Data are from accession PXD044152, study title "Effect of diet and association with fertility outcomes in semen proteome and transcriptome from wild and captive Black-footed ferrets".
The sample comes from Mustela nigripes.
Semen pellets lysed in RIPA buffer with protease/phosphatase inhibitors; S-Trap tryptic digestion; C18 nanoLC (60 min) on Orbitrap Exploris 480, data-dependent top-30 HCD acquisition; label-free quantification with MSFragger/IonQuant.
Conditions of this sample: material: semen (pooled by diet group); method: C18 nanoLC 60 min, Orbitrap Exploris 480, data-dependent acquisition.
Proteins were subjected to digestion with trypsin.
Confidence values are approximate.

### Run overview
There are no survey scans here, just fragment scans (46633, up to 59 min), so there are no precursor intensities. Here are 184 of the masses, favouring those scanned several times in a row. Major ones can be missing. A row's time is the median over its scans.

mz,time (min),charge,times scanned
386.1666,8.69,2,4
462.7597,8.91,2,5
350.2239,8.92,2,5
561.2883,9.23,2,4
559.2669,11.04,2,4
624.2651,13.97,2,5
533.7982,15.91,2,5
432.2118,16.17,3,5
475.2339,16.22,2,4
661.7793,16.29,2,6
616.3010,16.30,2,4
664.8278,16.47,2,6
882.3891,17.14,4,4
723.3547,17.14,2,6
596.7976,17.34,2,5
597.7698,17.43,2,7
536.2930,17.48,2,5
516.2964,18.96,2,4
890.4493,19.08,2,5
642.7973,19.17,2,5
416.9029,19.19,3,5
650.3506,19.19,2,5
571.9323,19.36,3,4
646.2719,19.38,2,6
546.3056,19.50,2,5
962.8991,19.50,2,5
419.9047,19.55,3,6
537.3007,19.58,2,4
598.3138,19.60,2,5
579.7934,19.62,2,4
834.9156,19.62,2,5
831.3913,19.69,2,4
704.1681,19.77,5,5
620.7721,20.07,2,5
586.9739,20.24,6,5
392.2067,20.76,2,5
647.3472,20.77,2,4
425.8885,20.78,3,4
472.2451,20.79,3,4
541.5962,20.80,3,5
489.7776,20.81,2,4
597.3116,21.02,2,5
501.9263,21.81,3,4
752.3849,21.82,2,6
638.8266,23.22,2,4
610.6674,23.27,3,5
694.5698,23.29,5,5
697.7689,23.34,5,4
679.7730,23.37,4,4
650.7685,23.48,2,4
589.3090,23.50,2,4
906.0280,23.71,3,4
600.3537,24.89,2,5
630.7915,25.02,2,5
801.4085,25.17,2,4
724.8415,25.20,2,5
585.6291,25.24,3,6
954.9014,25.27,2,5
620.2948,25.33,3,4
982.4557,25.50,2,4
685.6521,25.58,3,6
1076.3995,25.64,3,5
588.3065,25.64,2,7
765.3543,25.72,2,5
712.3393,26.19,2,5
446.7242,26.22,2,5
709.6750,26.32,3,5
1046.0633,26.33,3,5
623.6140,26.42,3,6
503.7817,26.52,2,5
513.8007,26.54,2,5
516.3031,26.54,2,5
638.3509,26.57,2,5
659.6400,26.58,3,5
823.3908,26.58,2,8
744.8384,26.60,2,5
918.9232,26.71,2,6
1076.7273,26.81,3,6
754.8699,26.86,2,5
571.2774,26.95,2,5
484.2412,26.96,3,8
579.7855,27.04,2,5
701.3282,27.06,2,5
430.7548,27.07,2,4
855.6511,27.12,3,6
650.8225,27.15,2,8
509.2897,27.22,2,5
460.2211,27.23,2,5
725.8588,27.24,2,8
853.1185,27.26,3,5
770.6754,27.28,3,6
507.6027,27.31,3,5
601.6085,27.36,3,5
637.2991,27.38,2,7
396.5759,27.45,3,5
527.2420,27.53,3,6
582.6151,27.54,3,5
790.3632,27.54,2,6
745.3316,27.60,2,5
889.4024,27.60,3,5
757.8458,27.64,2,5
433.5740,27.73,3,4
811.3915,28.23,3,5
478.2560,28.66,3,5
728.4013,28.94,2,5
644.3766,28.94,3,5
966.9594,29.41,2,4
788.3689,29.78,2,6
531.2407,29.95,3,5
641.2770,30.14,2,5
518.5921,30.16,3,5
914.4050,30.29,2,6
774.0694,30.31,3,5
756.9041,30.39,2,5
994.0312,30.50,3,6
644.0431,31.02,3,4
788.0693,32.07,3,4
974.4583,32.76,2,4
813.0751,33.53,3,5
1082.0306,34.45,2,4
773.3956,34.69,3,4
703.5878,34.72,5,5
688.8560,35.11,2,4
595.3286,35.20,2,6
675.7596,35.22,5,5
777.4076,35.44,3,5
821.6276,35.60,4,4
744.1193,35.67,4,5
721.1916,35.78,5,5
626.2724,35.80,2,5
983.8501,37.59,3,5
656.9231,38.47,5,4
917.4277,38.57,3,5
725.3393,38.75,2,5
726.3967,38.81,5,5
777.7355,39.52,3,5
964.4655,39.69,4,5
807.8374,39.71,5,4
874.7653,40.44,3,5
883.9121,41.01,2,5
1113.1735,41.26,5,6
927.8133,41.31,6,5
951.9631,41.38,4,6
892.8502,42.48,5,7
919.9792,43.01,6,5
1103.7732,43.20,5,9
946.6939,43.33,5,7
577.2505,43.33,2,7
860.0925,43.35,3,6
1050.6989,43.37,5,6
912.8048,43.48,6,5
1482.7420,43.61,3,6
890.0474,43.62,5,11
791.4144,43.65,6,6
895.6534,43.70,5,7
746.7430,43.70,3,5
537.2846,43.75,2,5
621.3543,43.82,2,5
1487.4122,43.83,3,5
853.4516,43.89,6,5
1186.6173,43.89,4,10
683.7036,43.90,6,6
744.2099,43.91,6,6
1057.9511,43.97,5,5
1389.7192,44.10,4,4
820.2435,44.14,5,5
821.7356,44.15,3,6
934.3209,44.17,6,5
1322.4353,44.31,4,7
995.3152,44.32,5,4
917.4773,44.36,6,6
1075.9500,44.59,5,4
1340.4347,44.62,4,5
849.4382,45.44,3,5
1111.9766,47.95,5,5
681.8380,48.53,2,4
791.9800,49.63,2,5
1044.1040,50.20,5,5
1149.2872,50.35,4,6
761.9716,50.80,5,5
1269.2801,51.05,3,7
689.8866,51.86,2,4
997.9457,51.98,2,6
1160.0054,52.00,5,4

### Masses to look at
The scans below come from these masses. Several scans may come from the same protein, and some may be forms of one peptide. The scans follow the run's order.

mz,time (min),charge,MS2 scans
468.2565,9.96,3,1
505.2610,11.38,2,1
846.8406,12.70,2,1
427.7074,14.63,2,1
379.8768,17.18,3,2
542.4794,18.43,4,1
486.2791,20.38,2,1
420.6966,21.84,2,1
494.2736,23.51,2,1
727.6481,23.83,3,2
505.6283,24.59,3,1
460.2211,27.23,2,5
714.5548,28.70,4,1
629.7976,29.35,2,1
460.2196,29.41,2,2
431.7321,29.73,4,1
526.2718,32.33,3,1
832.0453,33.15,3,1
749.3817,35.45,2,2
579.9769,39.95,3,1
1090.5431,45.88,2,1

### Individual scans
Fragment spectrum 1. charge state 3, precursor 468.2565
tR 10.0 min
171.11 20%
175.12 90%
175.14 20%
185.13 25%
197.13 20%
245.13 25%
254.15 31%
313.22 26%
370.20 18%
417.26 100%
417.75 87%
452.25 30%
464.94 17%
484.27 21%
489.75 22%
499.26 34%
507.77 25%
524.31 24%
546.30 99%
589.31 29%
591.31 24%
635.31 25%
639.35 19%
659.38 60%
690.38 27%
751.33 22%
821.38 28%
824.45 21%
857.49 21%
Ranking: no confident match

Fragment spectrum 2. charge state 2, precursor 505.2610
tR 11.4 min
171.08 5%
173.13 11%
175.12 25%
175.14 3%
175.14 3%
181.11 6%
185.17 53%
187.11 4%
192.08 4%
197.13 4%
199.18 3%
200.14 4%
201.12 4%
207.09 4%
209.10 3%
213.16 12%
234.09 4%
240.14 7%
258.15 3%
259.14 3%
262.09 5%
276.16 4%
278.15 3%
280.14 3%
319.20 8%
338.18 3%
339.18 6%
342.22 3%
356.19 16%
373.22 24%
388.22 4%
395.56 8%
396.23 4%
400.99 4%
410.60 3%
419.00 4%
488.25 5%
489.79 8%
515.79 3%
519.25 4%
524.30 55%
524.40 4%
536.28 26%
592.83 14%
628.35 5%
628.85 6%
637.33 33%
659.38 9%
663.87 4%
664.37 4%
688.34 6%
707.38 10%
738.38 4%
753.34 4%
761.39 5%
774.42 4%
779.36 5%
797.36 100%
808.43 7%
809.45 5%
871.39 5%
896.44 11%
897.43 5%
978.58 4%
Ranking:
  LVC[Carbamidomethyl]TYPTR (99%)
Identified fragments:
171.08 5% <unassigned>
173.13 11% <unassigned>
175.12 25% <y1>
175.14 3% <unassigned>
175.14 3% <unassigned>
181.11 6% <unassigned>
185.17 53% <a2>
187.11 4% <unassigned>
192.08 4% <unassigned>
197.13 4% <unassigned>
199.18 3% <unassigned>
200.14 4% <unassigned>
201.12 4% <unassigned>
207.09 4% <unassigned>
209.10 3% <unassigned>
213.16 12% <b2>
234.09 4% <internal C[Carbamidomethyl]T-CO>
240.14 7% <unassigned>
258.15 3% <unassigned>
259.14 3% <y2-NH3>
262.09 5% <internal C[Carbamidomethyl]T>
276.16 4% <unassigned>
278.15 3% <unassigned>
280.14 3% <unassigned>
319.20 8% <unassigned>
338.18 3% <unassigned>
339.18 6% <unassigned>
342.22 3% <unassigned>
356.19 16% <y3-NH3>
373.22 24% <y3>
388.22 4% <unassigned>
395.56 8% <unassigned>
396.23 4% <unassigned>
400.99 4% <unassigned>
410.60 3% <unassigned>
419.00 4% <unassigned>
488.25 5% <unassigned>
489.79 8% <unassigned>
515.79 3% <unassigned>
519.25 4% <y4-NH3>
524.30 55% <unassigned>
524.40 4% <unassigned>
536.28 26% <y4>
592.83 14% <unassigned>
628.35 5% <unassigned>
628.85 6% <unassigned>
637.33 33% <y5>
659.38 9% <unassigned>
663.87 4% <unassigned>
664.37 4% <unassigned>
688.34 6% <unassigned>
707.38 10% <unassigned>
738.38 4% <unassigned>
753.34 4% <unassigned>
761.39 5% <unassigned>
774.42 4% <unassigned>
779.36 5% <y6-H2O>
797.36 100% <y6>
808.43 7% <unassigned>
809.45 5% <unassigned>
871.39 5% <unassigned>
896.44 11% <y7>
897.43 5% <unassigned>
978.58 4% <unassigned>

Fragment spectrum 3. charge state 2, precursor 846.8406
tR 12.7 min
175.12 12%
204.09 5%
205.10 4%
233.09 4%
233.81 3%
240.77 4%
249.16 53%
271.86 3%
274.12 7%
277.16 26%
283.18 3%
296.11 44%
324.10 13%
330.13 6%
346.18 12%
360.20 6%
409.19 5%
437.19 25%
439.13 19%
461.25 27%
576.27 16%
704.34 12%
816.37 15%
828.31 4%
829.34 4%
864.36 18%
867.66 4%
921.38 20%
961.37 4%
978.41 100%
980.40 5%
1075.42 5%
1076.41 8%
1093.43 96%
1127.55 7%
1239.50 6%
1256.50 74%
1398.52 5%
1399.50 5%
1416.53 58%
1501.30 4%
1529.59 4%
Ranking:
  YLC[Carbamidomethyl]YDGGC[Carbamidomethyl]QDTNAR (99%)
Identified fragments:
175.12 12% <y1>
204.09 5% <unassigned>
205.10 4% <unassigned>
233.09 4% <unassigned>
233.81 3% <unassigned>
240.77 4% <unassigned>
249.16 53% <a2>
271.86 3% <unassigned>
274.12 7% <internal LC[Carbamidomethyl]>
277.16 26% <b2>
283.18 3% <unassigned>
296.11 44% <internal C[Carbamidomethyl]Y-CO>
324.10 13% <internal C[Carbamidomethyl]Y>
330.13 6% <unassigned>
346.18 12% <unassigned>
360.20 6% <y3>
409.19 5% <a3>
437.19 25% <b3>
439.13 19% <internal C[Carbamidomethyl]YD>
461.25 27% <y4>
576.27 16% <y5>
704.34 12% <y6>
816.37 15% <unassigned>
828.31 4% <unassigned>
829.34 4% <unassigned>
864.36 18% <y7>
867.66 4% <unassigned>
921.38 20% <y8>
961.37 4% <y9-NH3>
978.41 100% <y9>
980.40 5% <unassigned>
1075.42 5% <y10-H2O>
1076.41 8% <y10-NH3>
1093.43 96% <y10>
1127.55 7% <unassigned>
1239.50 6% <unassigned>
1256.50 74% <y11>
1398.52 5% <y12-H2O>
1399.50 5% <y12-NH3>
1416.53 58% <y12>
1501.30 4% <unassigned>
1529.59 4% <y13>

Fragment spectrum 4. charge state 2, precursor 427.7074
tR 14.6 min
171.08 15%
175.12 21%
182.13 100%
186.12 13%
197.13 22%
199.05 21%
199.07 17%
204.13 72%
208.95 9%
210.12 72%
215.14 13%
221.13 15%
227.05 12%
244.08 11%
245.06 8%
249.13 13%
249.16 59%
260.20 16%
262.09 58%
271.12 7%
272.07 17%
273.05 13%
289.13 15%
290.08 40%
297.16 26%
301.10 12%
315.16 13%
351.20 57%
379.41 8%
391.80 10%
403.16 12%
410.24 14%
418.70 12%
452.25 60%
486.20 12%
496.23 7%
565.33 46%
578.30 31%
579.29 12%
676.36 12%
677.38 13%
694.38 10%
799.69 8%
Ranking:
  C[Carbamidomethyl]EITFGK (99%)
Identified fragments:
171.08 15% <unassigned>
175.12 21% <unassigned>
182.13 100% <unassigned>
186.12 13% <y2-H2O>
197.13 22% <unassigned>
199.05 21% <unassigned>
199.07 17% <unassigned>
204.13 72% <y2>
208.95 9% <unassigned>
210.12 72% <unassigned>
215.14 13% <unassigned>
221.13 15% <unassigned>
227.05 12% <unassigned>
244.08 11% <unassigned>
245.06 8% <unassigned>
249.13 13% <unassigned>
249.16 59% <unassigned>
260.20 16% <unassigned>
262.09 58% <a2>
271.12 7% <unassigned>
272.07 17% <b2-H2O>
273.05 13% <unassigned>
289.13 15% <unassigned>
290.08 40% <b2>
297.16 26% <unassigned>
301.10 12% <unassigned>
315.16 13% <unassigned>
351.20 57% <y3>
379.41 8% <unassigned>
391.80 10% <unassigned>
403.16 12% <b3>
410.24 14% <unassigned>
418.70 12% <precursor-H2O²⁺>
452.25 60% <y4>
486.20 12% <b4-H2O>
496.23 7% <unassigned>
565.33 46% <y5>
578.30 31% <unassigned>
579.29 12% <unassigned>
676.36 12% <y6-H2O>
677.38 13% <unassigned>
694.38 10% <y6>
799.69 8% <unassigned>

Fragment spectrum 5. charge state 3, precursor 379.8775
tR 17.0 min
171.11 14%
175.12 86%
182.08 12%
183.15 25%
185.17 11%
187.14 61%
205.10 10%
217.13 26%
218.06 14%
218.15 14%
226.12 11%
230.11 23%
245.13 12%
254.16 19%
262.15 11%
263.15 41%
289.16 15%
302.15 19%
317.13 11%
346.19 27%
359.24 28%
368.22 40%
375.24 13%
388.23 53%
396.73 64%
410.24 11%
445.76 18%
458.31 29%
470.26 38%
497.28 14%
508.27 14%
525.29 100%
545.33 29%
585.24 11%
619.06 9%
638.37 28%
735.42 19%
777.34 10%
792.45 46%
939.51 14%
Ranking:
  TPFGPIHVNR (99%)
Identified fragments:
171.11 14% <a2>
175.12 86% <y1>
182.08 12% <unassigned>
183.15 25% <unassigned>
185.17 11% <unassigned>
187.14 61% <unassigned>
205.10 10% <unassigned>
217.13 26% <internal PF-CO>
218.06 14% <unassigned>
218.15 14% <unassigned>
226.12 11% <unassigned>
230.11 23% <unassigned>
245.13 12% <internal PF>
254.16 19% <unassigned>
262.15 11% <unassigned>
263.15 41% <y4²⁺>
289.16 15% <y2>
302.15 19% <internal PFG>
317.13 11% <unassigned>
346.19 27% <y9³⁺>
359.24 28% <unassigned>
368.22 40% <y6²⁺>
375.24 13% <unassigned>
388.23 53% <y3>
396.73 64% <y7²⁺>
410.24 11% <unassigned>
445.76 18% <unassigned>
458.31 29% <unassigned>
470.26 38% <y8²⁺>
497.28 14% <unassigned>
508.27 14% <y4-NH3>
525.29 100% <y4>
545.33 29% <unassigned>
585.24 11% <unassigned>
619.06 9% <unassigned>
638.37 28% <y5>
735.42 19% <y6>
777.34 10% <unassigned>
792.45 46% <y7>
939.51 14% <y8>

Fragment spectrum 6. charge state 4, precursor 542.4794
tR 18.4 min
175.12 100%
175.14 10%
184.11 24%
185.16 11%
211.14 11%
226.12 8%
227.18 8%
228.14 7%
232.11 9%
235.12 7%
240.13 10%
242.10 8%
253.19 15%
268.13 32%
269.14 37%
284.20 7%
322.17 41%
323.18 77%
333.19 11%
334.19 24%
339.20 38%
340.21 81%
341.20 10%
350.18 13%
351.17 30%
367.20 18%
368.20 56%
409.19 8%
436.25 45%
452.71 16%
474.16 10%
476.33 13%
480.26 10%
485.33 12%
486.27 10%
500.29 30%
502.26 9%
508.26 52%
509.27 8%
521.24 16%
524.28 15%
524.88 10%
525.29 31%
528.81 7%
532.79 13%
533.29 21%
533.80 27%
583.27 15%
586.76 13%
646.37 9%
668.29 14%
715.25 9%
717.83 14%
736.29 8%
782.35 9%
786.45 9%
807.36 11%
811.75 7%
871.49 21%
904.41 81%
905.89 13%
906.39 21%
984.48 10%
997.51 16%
Ranking:
  QMPSC[Carbamidomethyl]EVYMHPSHFC[Carbamidomethyl]TR (99%)
Identified fragments:
175.12 100% <y1>
175.14 10% <unassigned>
184.11 24% <unassigned>
185.16 11% <unassigned>
211.14 11% <unassigned>
226.12 8% <unassigned>
227.18 8% <unassigned>
228.14 7% <unassigned>
232.11 9% <a2>
235.12 7% <unassigned>
240.13 10% <unassigned>
242.10 8% <b2-H2O>
253.19 15% <unassigned>
268.13 32% <unassigned>
269.14 37% <unassigned>
284.20 7% <unassigned>
322.17 41% <unassigned>
323.18 77% <unassigned>
333.19 11% <unassigned>
334.19 24% <unassigned>
339.20 38% <unassigned>
340.21 81% <unassigned>
341.20 10% <unassigned>
350.18 13% <unassigned>
351.17 30% <unassigned>
367.20 18% <unassigned>
368.20 56% <unassigned>
409.19 8% <unassigned>
436.25 45% <unassigned>
452.71 16% <y7²⁺>
474.16 10% <unassigned>
476.33 13% <unassigned>
480.26 10% <unassigned>
485.33 12% <unassigned>
486.27 10% <unassigned>
500.29 30% <unassigned>
502.26 9% <unassigned>
508.26 52% <unassigned>
509.27 8% <unassigned>
521.24 16% <y8²⁺>
524.28 15% <unassigned>
524.88 10% <unassigned>
525.29 31% <unassigned>
528.81 7% <unassigned>
532.79 13% <unassigned>
533.29 21% <unassigned>
533.80 27% <unassigned>
583.27 15% <y4>
586.76 13% <y9²⁺>
646.37 9% <unassigned>
668.29 14% <y10²⁺>
715.25 9% <b6-H2O>
717.83 14% <y11²⁺>
736.29 8% <unassigned>
782.35 9% <y12²⁺>
786.45 9% <unassigned>
807.36 11% <y6>
811.75 7% <unassigned>
871.49 21% <unassigned>
904.41 81% <y7>
905.89 13% <y14²⁺>
906.39 21% <y14²⁺ isotope>
984.48 10% <unassigned>
997.51 16% <unassigned>

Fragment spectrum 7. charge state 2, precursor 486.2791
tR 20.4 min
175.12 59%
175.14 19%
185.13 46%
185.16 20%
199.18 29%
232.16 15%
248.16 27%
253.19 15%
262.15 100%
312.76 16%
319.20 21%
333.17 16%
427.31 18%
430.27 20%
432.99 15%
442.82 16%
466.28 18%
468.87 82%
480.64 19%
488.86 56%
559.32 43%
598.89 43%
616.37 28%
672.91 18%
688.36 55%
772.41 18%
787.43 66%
Ranking:
  ALVEEALAR (95%)
Identified fragments:
175.12 59% <y1>
175.14 19% <unassigned>
185.13 46% <b2>
185.16 20% <unassigned>
199.18 29% <unassigned>
232.16 15% <unassigned>
248.16 27% <unassigned>
253.19 15% <unassigned>
262.15 100% <unassigned>
312.76 16% <unassigned>
319.20 21% <unassigned>
333.17 16% <unassigned>
427.31 18% <unassigned>
430.27 20% <y4>
432.99 15% <unassigned>
442.82 16% <unassigned>
466.28 18% <unassigned>
468.87 82% <unassigned>
480.64 19% <unassigned>
488.86 56% <unassigned>
559.32 43% <y5>
598.89 43% <unassigned>
616.37 28% <unassigned>
672.91 18% <unassigned>
688.36 55% <y6>
772.41 18% <unassigned>
787.43 66% <y7>

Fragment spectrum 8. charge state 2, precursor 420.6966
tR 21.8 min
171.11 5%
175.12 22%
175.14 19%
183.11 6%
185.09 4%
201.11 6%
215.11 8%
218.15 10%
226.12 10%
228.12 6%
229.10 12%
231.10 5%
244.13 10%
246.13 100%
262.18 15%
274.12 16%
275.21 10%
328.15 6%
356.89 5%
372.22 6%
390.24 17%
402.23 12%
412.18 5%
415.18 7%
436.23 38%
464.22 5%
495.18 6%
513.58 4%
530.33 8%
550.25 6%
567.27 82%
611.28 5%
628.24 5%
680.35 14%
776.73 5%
Ranking:
  C[Carbamidomethyl]LMGFGR (95%)
Identified fragments:
171.11 5% <unassigned>
175.12 22% <y1>
175.14 19% <unassigned>
183.11 6% <unassigned>
185.09 4% <unassigned>
201.11 6% <unassigned>
215.11 8% <y2-NH3>
218.15 10% <unassigned>
226.12 10% <unassigned>
228.12 6% <unassigned>
229.10 12% <unassigned>
231.10 5% <unassigned>
244.13 10% <unassigned>
246.13 100% <a2>
262.18 15% <unassigned>
274.12 16% <b2>
275.21 10% <unassigned>
328.15 6% <unassigned>
356.89 5% <unassigned>
372.22 6% <unassigned>
390.24 17% <unassigned>
402.23 12% <unassigned>
412.18 5% <precursor-NH3²⁺>
415.18 7% <unassigned>
436.23 38% <y4>
464.22 5% <unassigned>
495.18 6% <unassigned>
513.58 4% <unassigned>
530.33 8% <unassigned>
550.25 6% <y5-NH3>
567.27 82% <y5>
611.28 5% <unassigned>
628.24 5% <unassigned>
680.35 14% <y6>
776.73 5% <unassigned>

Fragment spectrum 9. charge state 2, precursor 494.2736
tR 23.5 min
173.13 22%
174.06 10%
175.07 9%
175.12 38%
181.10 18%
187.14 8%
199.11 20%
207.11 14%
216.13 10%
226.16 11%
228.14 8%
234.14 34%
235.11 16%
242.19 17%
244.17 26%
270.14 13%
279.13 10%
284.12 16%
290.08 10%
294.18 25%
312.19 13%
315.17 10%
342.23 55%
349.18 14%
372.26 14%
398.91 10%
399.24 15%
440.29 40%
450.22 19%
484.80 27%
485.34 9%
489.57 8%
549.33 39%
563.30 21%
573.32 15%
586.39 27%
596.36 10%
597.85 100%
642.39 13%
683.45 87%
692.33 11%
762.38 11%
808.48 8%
Ranking:
  [Acetyl]-MMPTLKPK (95%)
Identified fragments:
173.13 22% <unassigned>
174.06 10% <b1>
175.07 9% <unassigned>
175.12 38% <unassigned>
181.10 18% <unassigned>
187.14 8% <unassigned>
199.11 20% <unassigned>
207.11 14% <unassigned>
216.13 10% <unassigned>
226.16 11% <y2-H2O>
228.14 8% <unassigned>
234.14 34% <unassigned>
235.11 16% <unassigned>
242.19 17% <unassigned>
244.17 26% <y2>
270.14 13% <unassigned>
279.13 10% <unassigned>
284.12 16% <unassigned>
290.08 10% <unassigned>
294.18 25% <internal PTL-H2O>
312.19 13% <internal PTL>
315.17 10% <unassigned>
342.23 55% <y6²⁺>
349.18 14% <unassigned>
372.26 14% <y3>
398.91 10% <unassigned>
399.24 15% <y7-NH3²⁺>
440.29 40% <internal PTLK>
450.22 19% <unassigned>
484.80 27% <unassigned>
485.34 9% <y4>
489.57 8% <unassigned>
549.33 39% <unassigned>
563.30 21% <unassigned>
573.32 15% <unassigned>
586.39 27% <y5>
596.36 10% <unassigned>
597.85 100% <unassigned>
642.39 13% <unassigned>
683.45 87% <y6>
692.33 11% <unassigned>
762.38 11% <unassigned>
808.48 8% <unassigned>

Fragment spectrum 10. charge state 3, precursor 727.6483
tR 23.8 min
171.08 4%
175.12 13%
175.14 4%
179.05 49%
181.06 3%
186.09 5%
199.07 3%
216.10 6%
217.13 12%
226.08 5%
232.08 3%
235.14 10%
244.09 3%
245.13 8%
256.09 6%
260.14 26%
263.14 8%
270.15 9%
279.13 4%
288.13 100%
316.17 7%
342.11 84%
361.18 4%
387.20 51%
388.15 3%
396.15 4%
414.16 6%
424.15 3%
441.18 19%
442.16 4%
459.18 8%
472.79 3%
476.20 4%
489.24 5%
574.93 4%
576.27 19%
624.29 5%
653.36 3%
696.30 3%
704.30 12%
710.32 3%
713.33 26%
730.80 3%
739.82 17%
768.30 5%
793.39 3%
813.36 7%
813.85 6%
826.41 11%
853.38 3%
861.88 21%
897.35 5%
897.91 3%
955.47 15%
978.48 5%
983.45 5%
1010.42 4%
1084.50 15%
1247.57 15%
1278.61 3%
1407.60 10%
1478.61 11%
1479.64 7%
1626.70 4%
Ranking:
  GSENAPFAC[Carbamidomethyl]YEEIHSQADR (99%)
Identified fragments:
171.08 4% <unassigned>
175.12 13% <y1>
175.14 4% <unassigned>
179.05 49% <unassigned>
181.06 3% <unassigned>
186.09 5% <unassigned>
199.07 3% <unassigned>
216.10 6% <unassigned>
217.13 12% <unassigned>
226.08 5% <unassigned>
232.08 3% <unassigned>
235.14 10% <unassigned>
244.09 3% <unassigned>
245.13 8% <y4²⁺>
256.09 6% <b3-H2O>
260.14 26% <unassigned>
263.14 8% <unassigned>
270.15 9% <unassigned>
279.13 4% <unassigned>
288.13 100% <unassigned>
316.17 7% <internal APF>
342.11 84% <unassigned>
361.18 4% <y3>
387.20 51% <internal APFA>
388.15 3% <b4>
396.15 4% <unassigned>
414.16 6% <unassigned>
424.15 3% <unassigned>
441.18 19% <b5-H2O>
442.16 4% <b5-NH3>
459.18 8% <b5>
472.79 3% <unassigned>
476.20 4% <internal PFAC[Carbamidomethyl]>
489.24 5% <y4>
574.93 4% <unassigned>
576.27 19% <y5>
624.29 5% <y10²⁺>
653.36 3% <unassigned>
696.30 3% <y6-NH3>
704.30 12% <y11²⁺>
710.32 3% <unassigned>
713.33 26% <y6>
730.80 3% <y12-H2O²⁺>
739.82 17% <y12²⁺>
768.30 5% <internal PFAC[Carbamidomethyl]YE>
793.39 3% <unassigned>
813.36 7% <y13²⁺>
813.85 6% <unassigned>
826.41 11% <y7>
853.38 3% <y14-NH3²⁺>
861.88 21% <y14²⁺>
897.35 5% <unassigned>
897.91 3% <unassigned>
955.47 15% <y8>
978.48 5% <unassigned>
983.45 5% <unassigned>
1010.42 4% <y17-NH3²⁺>
1084.50 15% <y9>
1247.57 15% <y10>
1278.61 3% <unassigned>
1407.60 10% <y11>
1478.61 11% <y12>
1479.64 7% <unassigned>
1626.70 4% <unassigned>

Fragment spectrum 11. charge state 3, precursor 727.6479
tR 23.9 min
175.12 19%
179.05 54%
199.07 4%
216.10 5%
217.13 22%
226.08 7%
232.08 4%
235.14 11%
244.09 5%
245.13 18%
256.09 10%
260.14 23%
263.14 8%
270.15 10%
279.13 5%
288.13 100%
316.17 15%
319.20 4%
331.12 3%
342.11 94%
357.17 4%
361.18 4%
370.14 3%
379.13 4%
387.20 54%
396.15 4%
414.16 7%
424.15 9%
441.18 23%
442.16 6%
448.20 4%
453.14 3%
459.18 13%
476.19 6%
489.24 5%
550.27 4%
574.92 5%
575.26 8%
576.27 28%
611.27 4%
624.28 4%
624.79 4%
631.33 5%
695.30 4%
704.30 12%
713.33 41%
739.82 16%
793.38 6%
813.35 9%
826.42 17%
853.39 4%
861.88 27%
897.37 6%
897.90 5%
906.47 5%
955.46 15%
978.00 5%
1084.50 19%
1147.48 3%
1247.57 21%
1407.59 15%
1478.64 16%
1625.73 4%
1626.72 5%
Same precursor as scan 10 and at about the same time. Shared peaks include scan 10's y10, y10²⁺, y11, y11²⁺, y12, y12²⁺, y13²⁺ and y14²⁺.
Ranking:
  GSENAPFAC[Carbamidomethyl]YEEIHSQADR (99%)
Identified fragments:
175.12 19% <y1>
179.05 54% <unassigned>
199.07 4% <unassigned>
216.10 5% <unassigned>
217.13 22% <unassigned>
226.08 7% <unassigned>
232.08 4% <unassigned>
235.14 11% <unassigned>
244.09 5% <unassigned>
245.13 18% <y4²⁺>
256.09 10% <b3-H2O>
260.14 23% <unassigned>
263.14 8% <unassigned>
270.15 10% <unassigned>
279.13 5% <unassigned>
288.13 100% <unassigned>
316.17 15% <internal APF>
319.20 4% <unassigned>
331.12 3% <internal SEN>
342.11 94% <unassigned>
357.17 4% <y6²⁺>
361.18 4% <y3>
370.14 3% <b4-H2O>
379.13 4% <unassigned>
387.20 54% <internal APFA>
396.15 4% <unassigned>
414.16 7% <unassigned>
424.15 9% <unassigned>
441.18 23% <b5-H2O>
442.16 6% <b5-NH3>
448.20 4% <unassigned>
453.14 3% <internal C[Carbamidomethyl]YE>
459.18 13% <b5>
476.19 6% <internal PFAC[Carbamidomethyl]>
489.24 5% <y4>
550.27 4% <unassigned>
574.92 5% <unassigned>
575.26 8% <unassigned>
576.27 28% <y5>
611.27 4% <unassigned>
624.28 4% <y10²⁺>
624.79 4% <unassigned>
631.33 5% <unassigned>
695.30 4% <y11-H2O²⁺>
704.30 12% <y11²⁺>
713.33 41% <y6>
739.82 16% <y12²⁺>
793.38 6% <unassigned>
813.35 9% <y13²⁺>
826.42 17% <y7>
853.39 4% <unassigned>
861.88 27% <y14²⁺>
897.37 6% <unassigned>
897.90 5% <unassigned>
906.47 5% <unassigned>
955.46 15% <y8>
978.00 5% <unassigned>
1084.50 19% <y9>
1147.48 3% <unassigned>
1247.57 21% <y10>
1407.59 15% <y11>
1478.64 16% <y12>
1625.73 4% <unassigned>
1626.72 5% <unassigned>

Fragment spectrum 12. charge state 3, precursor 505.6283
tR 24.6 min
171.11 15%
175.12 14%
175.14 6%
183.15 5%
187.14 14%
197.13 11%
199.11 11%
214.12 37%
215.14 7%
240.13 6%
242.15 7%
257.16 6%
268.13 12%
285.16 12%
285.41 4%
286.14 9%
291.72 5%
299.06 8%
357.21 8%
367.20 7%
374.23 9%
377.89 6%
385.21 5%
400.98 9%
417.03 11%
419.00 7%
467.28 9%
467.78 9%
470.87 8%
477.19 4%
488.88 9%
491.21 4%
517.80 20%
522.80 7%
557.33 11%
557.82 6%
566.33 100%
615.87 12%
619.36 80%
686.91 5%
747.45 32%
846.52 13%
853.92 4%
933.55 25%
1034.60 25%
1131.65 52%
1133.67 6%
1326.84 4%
Ranking:
  AAAAVPTSVKPIFSR (99%)
Identified fragments:
171.11 15% <internal AV>
175.12 14% <y1>
175.14 6% <unassigned>
183.15 5% <unassigned>
187.14 14% <unassigned>
197.13 11% <internal VP>
199.11 11% <internal PT>
214.12 37% <b3>
215.14 7% <unassigned>
240.13 6% <unassigned>
242.15 7% <internal AAV>
257.16 6% <a4>
268.13 12% <internal PTS-H2O>
285.16 12% <b4>
285.41 4% <unassigned>
286.14 9% <internal PTS>
291.72 5% <unassigned>
299.06 8% <unassigned>
357.21 8% <unassigned>
367.20 7% <unassigned>
374.23 9% <y6²⁺>
377.89 6% <unassigned>
385.21 5% <unassigned>
400.98 9% <unassigned>
417.03 11% <unassigned>
419.00 7% <unassigned>
467.28 9% <y8²⁺>
467.78 9% <y8²⁺ isotope>
470.87 8% <unassigned>
477.19 4% <unassigned>
488.88 9% <unassigned>
491.21 4% <unassigned>
517.80 20% <y9²⁺>
522.80 7% <unassigned>
557.33 11% <y10-H2O²⁺>
557.82 6% <y10-NH3²⁺>
566.33 100% <y10²⁺>
615.87 12% <y11²⁺>
619.36 80% <y5>
686.91 5% <y13²⁺>
747.45 32% <y6>
846.52 13% <y7>
853.92 4% <unassigned>
933.55 25% <y8>
1034.60 25% <y9>
1131.65 52% <y10>
1133.67 6% <unassigned>
1326.84 4% <unassigned>

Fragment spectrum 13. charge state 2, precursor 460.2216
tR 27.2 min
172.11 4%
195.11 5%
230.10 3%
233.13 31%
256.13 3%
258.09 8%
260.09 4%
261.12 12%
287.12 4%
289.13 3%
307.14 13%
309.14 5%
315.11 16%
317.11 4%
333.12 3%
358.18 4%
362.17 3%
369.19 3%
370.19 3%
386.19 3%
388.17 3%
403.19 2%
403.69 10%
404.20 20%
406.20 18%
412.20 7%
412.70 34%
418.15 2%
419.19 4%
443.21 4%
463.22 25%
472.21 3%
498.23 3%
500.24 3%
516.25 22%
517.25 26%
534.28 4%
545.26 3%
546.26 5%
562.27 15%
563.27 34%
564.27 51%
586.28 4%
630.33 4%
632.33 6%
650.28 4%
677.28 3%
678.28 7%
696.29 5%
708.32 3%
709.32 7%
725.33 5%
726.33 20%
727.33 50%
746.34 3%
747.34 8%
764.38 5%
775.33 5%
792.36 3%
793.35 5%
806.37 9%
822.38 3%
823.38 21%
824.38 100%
Ranking: none found

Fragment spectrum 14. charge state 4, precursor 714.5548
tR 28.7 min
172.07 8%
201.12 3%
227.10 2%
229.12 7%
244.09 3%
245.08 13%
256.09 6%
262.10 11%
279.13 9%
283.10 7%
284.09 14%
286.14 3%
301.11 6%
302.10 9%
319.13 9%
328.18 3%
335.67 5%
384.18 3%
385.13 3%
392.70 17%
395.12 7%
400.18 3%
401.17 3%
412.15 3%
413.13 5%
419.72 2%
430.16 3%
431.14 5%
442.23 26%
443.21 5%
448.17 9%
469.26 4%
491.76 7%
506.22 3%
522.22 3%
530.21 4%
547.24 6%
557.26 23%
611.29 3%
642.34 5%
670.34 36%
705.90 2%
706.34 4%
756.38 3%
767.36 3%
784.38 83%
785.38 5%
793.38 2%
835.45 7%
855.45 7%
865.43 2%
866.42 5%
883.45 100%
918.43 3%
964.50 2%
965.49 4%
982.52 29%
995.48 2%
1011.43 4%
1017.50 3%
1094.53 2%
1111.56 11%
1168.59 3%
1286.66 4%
Ranking:
  HREC[Carbamidomethyl]DIAEFC[Carbamidomethyl]DGGSPEC[Carbamidomethyl]PYDVTIK (60%)
Identified fragments:
172.07 8% <unassigned>
201.12 3% <unassigned>
227.10 2% <unassigned>
229.12 7% <unassigned>
244.09 3% <unassigned>
245.08 13% <unassigned>
256.09 6% <unassigned>
262.10 11% <unassigned>
279.13 9% <unassigned>
283.10 7% <unassigned>
284.09 14% <unassigned>
286.14 3% <unassigned>
301.11 6% <unassigned>
302.10 9% <unassigned>
319.13 9% <unassigned>
328.18 3% <unassigned>
335.67 5% <unassigned>
384.18 3% <unassigned>
385.13 3% <unassigned>
392.70 17% <unassigned>
395.12 7% <unassigned>
400.18 3% <unassigned>
401.17 3% <unassigned>
412.15 3% <unassigned>
413.13 5% <unassigned>
419.72 2% <unassigned>
430.16 3% <unassigned>
431.14 5% <unassigned>
442.23 26% <unassigned>
443.21 5% <unassigned>
448.17 9% <unassigned>
469.26 4% <unassigned>
491.76 7% <unassigned>
506.22 3% <b8²⁺>
522.22 3% <unassigned>
530.21 4% <unassigned>
547.24 6% <unassigned>
557.26 23% <unassigned>
611.29 3% <y10²⁺>
642.34 5% <unassigned>
670.34 36% <unassigned>
705.90 2% <unassigned>
706.34 4% <unassigned>
756.38 3% <unassigned>
767.36 3% <unassigned>
784.38 83% <unassigned>
785.38 5% <unassigned>
793.38 2% <unassigned>
835.45 7% <y7>
855.45 7% <unassigned>
865.43 2% <unassigned>
866.42 5% <unassigned>
883.45 100% <unassigned>
918.43 3% <unassigned>
964.50 2% <unassigned>
965.49 4% <unassigned>
982.52 29% <unassigned>
995.48 2% <y8>
1011.43 4% <b8>
1017.50 3% <unassigned>
1094.53 2% <unassigned>
1111.56 11% <unassigned>
1168.59 3% <unassigned>
1286.66 4% <unassigned>

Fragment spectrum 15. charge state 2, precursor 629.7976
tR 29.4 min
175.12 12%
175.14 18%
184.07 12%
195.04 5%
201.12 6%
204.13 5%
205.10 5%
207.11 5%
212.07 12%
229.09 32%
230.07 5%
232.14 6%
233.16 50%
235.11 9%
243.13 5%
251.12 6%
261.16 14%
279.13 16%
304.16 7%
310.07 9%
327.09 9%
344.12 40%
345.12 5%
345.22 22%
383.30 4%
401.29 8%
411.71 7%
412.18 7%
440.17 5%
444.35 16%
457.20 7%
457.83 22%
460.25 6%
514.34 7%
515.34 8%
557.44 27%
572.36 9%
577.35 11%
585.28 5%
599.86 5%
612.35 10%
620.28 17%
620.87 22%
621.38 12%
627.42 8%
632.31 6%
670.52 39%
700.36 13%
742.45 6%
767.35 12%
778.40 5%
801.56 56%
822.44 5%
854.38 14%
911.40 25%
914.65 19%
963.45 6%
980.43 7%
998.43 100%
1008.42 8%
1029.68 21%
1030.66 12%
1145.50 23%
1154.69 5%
Ranking:
  IFSGSFC[Carbamidomethyl]DIGR (99%)
Identified fragments:
175.12 12% <y1>
175.14 18% <unassigned>
184.07 12% <unassigned>
195.04 5% <unassigned>
201.12 6% <unassigned>
204.13 5% <unassigned>
205.10 5% <unassigned>
207.11 5% <unassigned>
212.07 12% <unassigned>
229.09 32% <unassigned>
230.07 5% <unassigned>
232.14 6% <y2>
233.16 50% <a2>
235.11 9% <unassigned>
243.13 5% <unassigned>
251.12 6% <unassigned>
261.16 14% <b2>
279.13 16% <unassigned>
304.16 7% <unassigned>
310.07 9% <unassigned>
327.09 9% <unassigned>
344.12 40% <unassigned>
345.12 5% <unassigned>
345.22 22% <y3>
383.30 4% <unassigned>
401.29 8% <unassigned>
411.71 7% <unassigned>
412.18 7% <unassigned>
440.17 5% <unassigned>
444.35 16% <unassigned>
457.20 7% <unassigned>
457.83 22% <unassigned>
460.25 6% <y4>
514.34 7% <unassigned>
515.34 8% <unassigned>
557.44 27% <unassigned>
572.36 9% <unassigned>
577.35 11% <unassigned>
585.28 5% <unassigned>
599.86 5% <unassigned>
612.35 10% <unassigned>
620.28 17% <y5>
620.87 22% <unassigned>
621.38 12% <unassigned>
627.42 8% <unassigned>
632.31 6% <unassigned>
670.52 39% <unassigned>
700.36 13% <unassigned>
742.45 6% <unassigned>
767.35 12% <y6>
778.40 5% <unassigned>
801.56 56% <unassigned>
822.44 5% <unassigned>
854.38 14% <y7>
911.40 25% <y8>
914.65 19% <unassigned>
963.45 6% <unassigned>
980.43 7% <y9-H2O>
998.43 100% <y9>
1008.42 8% <unassigned>
1029.68 21% <unassigned>
1030.66 12% <unassigned>
1145.50 23% <y10>
1154.69 5% <unassigned>

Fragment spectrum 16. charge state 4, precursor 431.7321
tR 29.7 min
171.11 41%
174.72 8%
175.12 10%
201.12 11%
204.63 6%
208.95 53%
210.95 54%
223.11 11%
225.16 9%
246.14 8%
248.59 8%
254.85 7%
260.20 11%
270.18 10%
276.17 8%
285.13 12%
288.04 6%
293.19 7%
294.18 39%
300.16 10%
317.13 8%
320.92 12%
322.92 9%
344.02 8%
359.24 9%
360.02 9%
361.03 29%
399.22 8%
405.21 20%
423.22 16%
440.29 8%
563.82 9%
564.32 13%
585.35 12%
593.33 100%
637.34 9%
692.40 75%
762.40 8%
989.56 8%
Ranking:
  LSSYFHFKEPVELK (90%)
Identified fragments:
171.11 41% <unassigned>
174.72 8% <unassigned>
175.12 10% <unassigned>
201.12 11% <b2>
204.63 6% <unassigned>
208.95 53% <unassigned>
210.95 54% <unassigned>
223.11 11% <unassigned>
225.16 9% <unassigned>
246.14 8% <unassigned>
248.59 8% <unassigned>
254.85 7% <unassigned>
260.20 11% <y2>
270.18 10% <unassigned>
276.17 8% <unassigned>
285.13 12% <unassigned>
288.04 6% <unassigned>
293.19 7% <y5²⁺>
294.18 39% <unassigned>
300.16 10% <unassigned>
317.13 8% <unassigned>
320.92 12% <unassigned>
322.92 9% <unassigned>
344.02 8% <unassigned>
359.24 9% <unassigned>
360.02 9% <unassigned>
361.03 29% <unassigned>
399.22 8% <unassigned>
405.21 20% <unassigned>
423.22 16% <unassigned>
440.29 8% <unassigned>
563.82 9% <y9²⁺>
564.32 13% <unassigned>
585.35 12% <y5>
593.33 100% <unassigned>
637.34 9% <y10²⁺>
692.40 75% <unassigned>
762.40 8% <y12²⁺>
989.56 8% <y8>

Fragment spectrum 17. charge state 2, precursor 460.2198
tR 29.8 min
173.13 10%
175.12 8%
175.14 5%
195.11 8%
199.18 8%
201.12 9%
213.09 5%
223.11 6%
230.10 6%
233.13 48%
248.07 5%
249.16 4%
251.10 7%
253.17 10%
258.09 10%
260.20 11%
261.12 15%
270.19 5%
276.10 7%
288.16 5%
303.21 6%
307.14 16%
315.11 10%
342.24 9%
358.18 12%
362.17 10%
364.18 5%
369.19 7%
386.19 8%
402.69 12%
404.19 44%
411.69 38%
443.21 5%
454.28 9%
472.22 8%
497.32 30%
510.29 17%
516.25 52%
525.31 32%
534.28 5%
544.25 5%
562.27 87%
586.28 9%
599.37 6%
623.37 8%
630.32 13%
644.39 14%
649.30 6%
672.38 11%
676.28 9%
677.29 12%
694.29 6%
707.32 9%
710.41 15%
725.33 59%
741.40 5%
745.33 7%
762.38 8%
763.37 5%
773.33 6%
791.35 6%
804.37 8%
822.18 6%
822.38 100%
Ranking: not identified

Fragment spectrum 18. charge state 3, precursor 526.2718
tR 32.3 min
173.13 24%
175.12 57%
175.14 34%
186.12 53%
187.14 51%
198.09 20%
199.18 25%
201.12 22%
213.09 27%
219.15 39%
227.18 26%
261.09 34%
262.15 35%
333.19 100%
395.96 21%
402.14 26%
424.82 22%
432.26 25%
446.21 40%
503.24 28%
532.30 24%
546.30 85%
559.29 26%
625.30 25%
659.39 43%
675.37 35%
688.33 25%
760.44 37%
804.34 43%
Ranking:
  GKMELEETINVWK (99%)
Identified fragments:
173.13 24% <unassigned>
175.12 57% <unassigned>
175.14 34% <unassigned>
186.12 53% <b2>
187.14 51% <unassigned>
198.09 20% <unassigned>
199.18 25% <unassigned>
201.12 22% <unassigned>
213.09 27% <unassigned>
219.15 39% <unassigned>
227.18 26% <unassigned>
261.09 34% <internal ME>
262.15 35% <unassigned>
333.19 100% <y2>
395.96 21% <unassigned>
402.14 26% <unassigned>
424.82 22% <unassigned>
432.26 25% <y3>
446.21 40% <b4>
503.24 28% <unassigned>
532.30 24% <unassigned>
546.30 85% <y4>
559.29 26% <b5>
625.30 25% <unassigned>
659.39 43% <y5>
675.37 35% <unassigned>
688.33 25% <b6>
760.44 37% <y6>
804.34 43% <unassigned>

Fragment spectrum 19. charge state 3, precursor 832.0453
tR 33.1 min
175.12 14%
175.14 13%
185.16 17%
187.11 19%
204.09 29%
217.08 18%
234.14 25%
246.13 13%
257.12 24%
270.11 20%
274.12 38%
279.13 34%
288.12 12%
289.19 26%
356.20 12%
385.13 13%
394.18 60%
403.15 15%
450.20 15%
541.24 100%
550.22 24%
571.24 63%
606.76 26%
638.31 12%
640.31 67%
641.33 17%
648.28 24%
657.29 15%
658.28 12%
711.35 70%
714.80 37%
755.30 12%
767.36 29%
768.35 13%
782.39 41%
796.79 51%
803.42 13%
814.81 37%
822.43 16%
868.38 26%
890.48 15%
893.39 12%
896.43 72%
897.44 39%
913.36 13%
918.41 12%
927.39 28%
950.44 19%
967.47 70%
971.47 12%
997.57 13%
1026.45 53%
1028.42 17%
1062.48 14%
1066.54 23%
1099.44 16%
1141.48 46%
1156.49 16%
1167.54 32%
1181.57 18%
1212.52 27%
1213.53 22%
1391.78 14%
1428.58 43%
Ranking:
  IC[Carbamidomethyl]INHEC[Carbamidomethyl]VDATDVANAAVFC[Carbamidomethyl]SK (99%)
Identified fragments:
175.12 14% <unassigned>
175.14 13% <unassigned>
185.16 17% <unassigned>
187.11 19% <unassigned>
204.09 29% <unassigned>
217.08 18% <internal TD>
234.14 25% <y2>
246.13 13% <a2>
257.12 24% <internal ANA>
270.11 20% <internal DAT-H2O>
274.12 38% <b2>
279.13 34% <unassigned>
288.12 12% <internal DAT>
289.19 26% <unassigned>
356.20 12% <internal VANA>
385.13 13% <unassigned>
394.18 60% <y3>
403.15 15% <internal DATD>
450.20 15% <unassigned>
541.24 100% <y4>
550.22 24% <unassigned>
571.24 63% <b9²⁺>
606.76 26% <b10²⁺>
638.31 12% <b5>
640.31 67% <y5>
641.33 17% <unassigned>
648.28 24% <b11-H2O²⁺>
657.29 15% <b11²⁺>
658.28 12% <unassigned>
711.35 70% <y6>
714.80 37% <b12²⁺>
755.30 12% <unassigned>
767.36 29% <b6>
768.35 13% <unassigned>
782.39 41% <y7>
796.79 51% <unassigned>
803.42 13% <unassigned>
814.81 37% <unassigned>
822.43 16% <unassigned>
868.38 26% <unassigned>
890.48 15% <unassigned>
893.39 12% <unassigned>
896.43 72% <y8>
897.44 39% <unassigned>
913.36 13% <unassigned>
918.41 12% <unassigned>
927.39 28% <b7>
950.44 19% <y9-NH3>
967.47 70% <y9>
971.47 12% <unassigned>
997.57 13% <unassigned>
1026.45 53% <b8>
1028.42 17% <unassigned>
1062.48 14% <unassigned>
1066.54 23% <y10>
1099.44 16% <unassigned>
1141.48 46% <b9>
1156.49 16% <unassigned>
1167.54 32% <unassigned>
1181.57 18% <y11>
1212.52 27% <b10>
1213.53 22% <unassigned>
1391.78 14% <unassigned>
1428.58 43% <b12>

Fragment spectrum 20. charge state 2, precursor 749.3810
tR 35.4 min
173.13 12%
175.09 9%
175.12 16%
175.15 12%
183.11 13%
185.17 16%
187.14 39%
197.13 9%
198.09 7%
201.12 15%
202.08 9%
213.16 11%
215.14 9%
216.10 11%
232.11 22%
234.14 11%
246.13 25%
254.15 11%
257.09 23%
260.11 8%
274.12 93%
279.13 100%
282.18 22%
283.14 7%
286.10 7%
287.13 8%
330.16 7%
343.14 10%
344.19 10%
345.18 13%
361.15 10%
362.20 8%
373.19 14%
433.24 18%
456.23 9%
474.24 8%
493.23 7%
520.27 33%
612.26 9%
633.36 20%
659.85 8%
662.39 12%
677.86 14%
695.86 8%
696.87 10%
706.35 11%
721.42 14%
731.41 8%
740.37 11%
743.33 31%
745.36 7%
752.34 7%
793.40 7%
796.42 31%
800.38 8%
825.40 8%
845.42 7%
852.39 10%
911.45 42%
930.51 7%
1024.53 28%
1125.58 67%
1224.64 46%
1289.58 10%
Ranking:
  LC[Carbamidomethyl]VTLDYLSAQSK (99%)
Identified fragments:
173.13 12% <internal VT-CO>
175.09 9% <unassigned>
175.12 16% <unassigned>
175.15 12% <unassigned>
183.11 13% <internal VT-H2O>
185.17 16% <unassigned>
187.14 39% <internal TL-CO>
197.13 9% <internal TL-H2O>
198.09 7% <internal QS-H2O>
201.12 15% <internal VT>
202.08 9% <unassigned>
213.16 11% <unassigned>
215.14 9% <internal TL>
216.10 11% <internal QS>
232.11 22% <internal C[Carbamidomethyl]V-CO>
234.14 11% <y2>
246.13 25% <a2>
254.15 11% <unassigned>
257.09 23% <unassigned>
260.11 8% <internal C[Carbamidomethyl]V>
274.12 93% <b2>
279.13 100% <unassigned>
282.18 22% <unassigned>
283.14 7% <unassigned>
286.10 7% <unassigned>
287.13 8% <internal SAQ>
330.16 7% <unassigned>
343.14 10% <internal C[Carbamidomethyl]VT-H2O>
344.19 10% <y3-H2O>
345.18 13% <y3-NH3>
361.15 10% <internal C[Carbamidomethyl]VT>
362.20 8% <y3>
373.19 14% <b3>
433.24 18% <y4>
456.23 9% <y8²⁺>
474.24 8% <b4>
493.23 7% <internal TLDY>
520.27 33% <y5>
612.26 9% <unassigned>
633.36 20% <y6>
659.85 8% <unassigned>
662.39 12% <unassigned>
677.86 14% <unassigned>
695.86 8% <unassigned>
696.87 10% <unassigned>
706.35 11% <unassigned>
721.42 14% <unassigned>
731.41 8% <unassigned>
740.37 11% <precursor-H2O²⁺>
743.33 31% <unassigned>
745.36 7% <unassigned>
752.34 7% <unassigned>
793.40 7% <unassigned>
796.42 31% <y7>
800.38 8% <unassigned>
825.40 8% <unassigned>
845.42 7% <unassigned>
852.39 10% <unassigned>
911.45 42% <y8>
930.51 7% <unassigned>
1024.53 28% <y9>
1125.58 67% <y10>
1224.64 46% <y11>
1289.58 10% <unassigned>

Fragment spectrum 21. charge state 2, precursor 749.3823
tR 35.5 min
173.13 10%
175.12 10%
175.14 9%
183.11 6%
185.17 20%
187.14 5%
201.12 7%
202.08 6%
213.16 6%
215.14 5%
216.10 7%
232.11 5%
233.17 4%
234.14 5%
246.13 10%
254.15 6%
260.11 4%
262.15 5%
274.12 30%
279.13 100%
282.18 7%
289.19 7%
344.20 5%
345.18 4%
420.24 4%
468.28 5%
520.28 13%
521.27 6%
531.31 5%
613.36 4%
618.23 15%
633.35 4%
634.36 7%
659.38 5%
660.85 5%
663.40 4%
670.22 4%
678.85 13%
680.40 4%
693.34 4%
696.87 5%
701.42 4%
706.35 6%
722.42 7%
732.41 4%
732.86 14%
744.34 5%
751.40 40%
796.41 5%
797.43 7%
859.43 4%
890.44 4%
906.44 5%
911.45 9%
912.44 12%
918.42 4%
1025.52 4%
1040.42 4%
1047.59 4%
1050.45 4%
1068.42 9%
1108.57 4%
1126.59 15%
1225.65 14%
The same precursor as scan 20 and at about the same time. Shared peaks include that scan's b2, y2, y5, y6, y7 and y8.
Ranking:
  LC[Carbamidomethyl]VTLDYLSAQSK (99%)
Identified fragments:
173.13 10% <unassigned>
175.12 10% <unassigned>
175.14 9% <unassigned>
183.11 6% <unassigned>
185.17 20% <unassigned>
187.14 5% <unassigned>
201.12 7% <unassigned>
202.08 6% <unassigned>
213.16 6% <unassigned>
215.14 5% <unassigned>
216.10 7% <unassigned>
232.11 5% <unassigned>
233.17 4% <unassigned>
234.14 5% <y2>
246.13 10% <a2>
254.15 6% <unassigned>
260.11 4% <unassigned>
262.15 5% <unassigned>
274.12 30% <b2>
279.13 100% <unassigned>
282.18 7% <unassigned>
289.19 7% <unassigned>
344.20 5% <y3-H2O>
345.18 4% <y3-NH3>
420.24 4% <unassigned>
468.28 5% <unassigned>
520.28 13% <y5>
521.27 6% <unassigned>
531.31 5% <unassigned>
613.36 4% <unassigned>
618.23 15% <unassigned>
633.35 4% <y6>
634.36 7% <unassigned>
659.38 5% <unassigned>
660.85 5% <unassigned>
663.40 4% <unassigned>
670.22 4% <unassigned>
678.85 13% <unassigned>
680.40 4% <unassigned>
693.34 4% <unassigned>
696.87 5% <unassigned>
701.42 4% <unassigned>
706.35 6% <unassigned>
722.42 7% <unassigned>
732.41 4% <unassigned>
732.86 14% <unassigned>
744.34 5% <unassigned>
751.40 40% <unassigned>
796.41 5% <y7>
797.43 7% <unassigned>
859.43 4% <unassigned>
890.44 4% <unassigned>
906.44 5% <unassigned>
911.45 9% <y8>
912.44 12% <unassigned>
918.42 4% <unassigned>
1025.52 4% <unassigned>
1040.42 4% <unassigned>
1047.59 4% <unassigned>
1050.45 4% <unassigned>
1068.42 9% <unassigned>
1108.57 4% <y10-NH3>
1126.59 15% <unassigned>
1225.65 14% <unassigned>

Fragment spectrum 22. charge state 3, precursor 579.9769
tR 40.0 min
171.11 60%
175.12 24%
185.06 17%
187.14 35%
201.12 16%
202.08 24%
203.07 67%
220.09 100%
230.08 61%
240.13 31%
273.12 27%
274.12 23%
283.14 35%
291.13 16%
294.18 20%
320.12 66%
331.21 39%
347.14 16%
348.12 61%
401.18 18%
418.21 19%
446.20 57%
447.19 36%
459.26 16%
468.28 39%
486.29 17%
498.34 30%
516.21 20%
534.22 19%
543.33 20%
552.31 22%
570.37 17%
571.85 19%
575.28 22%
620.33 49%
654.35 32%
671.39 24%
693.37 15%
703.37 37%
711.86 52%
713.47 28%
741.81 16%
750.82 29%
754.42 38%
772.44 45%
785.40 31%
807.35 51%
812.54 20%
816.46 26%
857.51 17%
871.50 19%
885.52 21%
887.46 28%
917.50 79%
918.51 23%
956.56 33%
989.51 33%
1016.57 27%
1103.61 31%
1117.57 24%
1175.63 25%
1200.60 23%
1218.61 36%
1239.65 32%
Ranking:
  GLDGGVPAAIGHWNVFK (90%)
Identified fragments:
171.11 60% <b2>
175.12 24% <unassigned>
185.06 17% <unassigned>
187.14 35% <unassigned>
201.12 16% <unassigned>
202.08 24% <unassigned>
203.07 67% <unassigned>
220.09 100% <unassigned>
230.08 61% <unassigned>
240.13 31% <unassigned>
273.12 27% <unassigned>
274.12 23% <unassigned>
283.14 35% <unassigned>
291.13 16% <unassigned>
294.18 20% <y2>
320.12 66% <unassigned>
331.21 39% <unassigned>
347.14 16% <unassigned>
348.12 61% <unassigned>
401.18 18% <unassigned>
418.21 19% <unassigned>
446.20 57% <unassigned>
447.19 36% <unassigned>
459.26 16% <unassigned>
468.28 39% <unassigned>
486.29 17% <unassigned>
498.34 30% <unassigned>
516.21 20% <unassigned>
534.22 19% <unassigned>
543.33 20% <unassigned>
552.31 22% <unassigned>
570.37 17% <unassigned>
571.85 19% <unassigned>
575.28 22% <unassigned>
620.33 49% <y11²⁺>
654.35 32% <unassigned>
671.39 24% <unassigned>
693.37 15% <y5>
703.37 37% <unassigned>
711.86 52% <unassigned>
713.47 28% <unassigned>
741.81 16% <unassigned>
750.82 29% <unassigned>
754.42 38% <unassigned>
772.44 45% <unassigned>
785.40 31% <unassigned>
807.35 51% <unassigned>
812.54 20% <unassigned>
816.46 26% <unassigned>
857.51 17% <unassigned>
871.50 19% <unassigned>
885.52 21% <unassigned>
887.46 28% <y7>
917.50 79% <unassigned>
918.51 23% <unassigned>
956.56 33% <unassigned>
989.51 33% <unassigned>
1016.57 27% <unassigned>
1103.61 31% <unassigned>
1117.57 24% <unassigned>
1175.63 25% <unassigned>
1200.60 23% <unassigned>
1218.61 36% <unassigned>
1239.65 32% <y11>

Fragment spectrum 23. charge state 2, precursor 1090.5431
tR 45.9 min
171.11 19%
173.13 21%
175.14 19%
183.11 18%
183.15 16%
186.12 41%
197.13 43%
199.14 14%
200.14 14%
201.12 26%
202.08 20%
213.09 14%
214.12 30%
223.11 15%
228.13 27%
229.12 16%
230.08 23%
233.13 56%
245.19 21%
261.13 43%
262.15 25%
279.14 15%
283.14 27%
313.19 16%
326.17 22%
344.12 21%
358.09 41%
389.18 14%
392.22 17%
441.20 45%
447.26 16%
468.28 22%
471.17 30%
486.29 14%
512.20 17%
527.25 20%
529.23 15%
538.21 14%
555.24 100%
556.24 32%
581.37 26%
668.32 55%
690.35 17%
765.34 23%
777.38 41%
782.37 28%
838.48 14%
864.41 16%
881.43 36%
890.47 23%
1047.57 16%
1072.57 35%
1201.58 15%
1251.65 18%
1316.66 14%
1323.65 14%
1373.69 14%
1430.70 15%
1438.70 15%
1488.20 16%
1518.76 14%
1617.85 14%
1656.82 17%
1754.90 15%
Ranking: no peptide assigned

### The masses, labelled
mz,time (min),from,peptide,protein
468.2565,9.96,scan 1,not assigned,-
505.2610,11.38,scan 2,LVC[Carbamidomethyl]TYPTR,ADAM32
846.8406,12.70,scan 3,YLC[Carbamidomethyl]YDGGC[Carbamidomethyl]QDTNAR,ADAM32
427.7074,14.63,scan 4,C[Carbamidomethyl]EITFGK,ADAM32
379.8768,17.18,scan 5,TPFGPIHVNR,RSPH9
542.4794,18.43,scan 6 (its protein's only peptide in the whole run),QMPSC[Carbamidomethyl]EVYMHPSHFC[Carbamidomethyl]TR,Kazal-like domain-containing protein (M3YS89) (rests on one peptide)
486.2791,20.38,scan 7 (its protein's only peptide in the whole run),ALVEEALAR,MYG1 (rests on one peptide)
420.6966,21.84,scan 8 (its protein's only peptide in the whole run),C[Carbamidomethyl]LMGFGR,DEFB129 (rests on one peptide)
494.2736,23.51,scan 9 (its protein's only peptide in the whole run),[Acetyl]-MMPTLKPK,Skin secretory protein xP2 isoform X4 (A0A8U0UX94) (rests on one peptide)
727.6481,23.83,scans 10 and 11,GSENAPFAC[Carbamidomethyl]YEEIHSQADR,ADAM32
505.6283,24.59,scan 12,AAAAVPTSVKPIFSR,NDUFA6
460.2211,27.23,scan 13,not assigned,-
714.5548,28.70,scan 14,HREC[Carbamidomethyl]DIAEFC[Carbamidomethyl]DGGSPEC[Carbamidomethyl]PYDVTIK (uncertain),"ADAM32, if the peptide is right"
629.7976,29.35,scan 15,IFSGSFC[Carbamidomethyl]DIGR,ADAM32
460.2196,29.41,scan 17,not assigned,-
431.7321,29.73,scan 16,LSSYFHFKEPVELK,RSPH9
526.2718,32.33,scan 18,GKMELEETINVWK,NDUFA6
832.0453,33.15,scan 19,IC[Carbamidomethyl]INHEC[Carbamidomethyl]VDATDVANAAVFC[Carbamidomethyl]SK,ADAM32
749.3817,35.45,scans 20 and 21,LC[Carbamidomethyl]VTLDYLSAQSK,ADAM32
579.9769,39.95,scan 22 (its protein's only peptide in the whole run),GLDGGVPAAIGHWNVFK,CFAP77 (rests on one peptide)
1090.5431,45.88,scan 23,not assigned,-

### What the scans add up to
- Scans 2, 3, 4, 10, 11, 15, 19, 20 and 21: 7 peptides of Disintegrin and metalloproteinase domain-containing protein 32 isoform X1 (ADAM32, A0A8U0RKX5, Mustela putorius). These scans cover residues 488-527, 551-558, 577-589 and 595-627 of its 756 residues. Scan 14 may belong here too.
- Scans 5 and 16: 2 peptides of Radial spoke head protein 9 homolog (RSPH9, A0A8U0RLC9, Mustela putorius). These scans cover residues 180-189 and 202-215 of its 294 residues.
- Scans 12 and 18: 2 peptides of NADH dehydrogenase [ubiquinone] 1 alpha subcomplex subunit 6 (NDUFA6, M3YY20, Mustela putorius). These scans cover residues 28-42 and 105-117 of its 147 residues.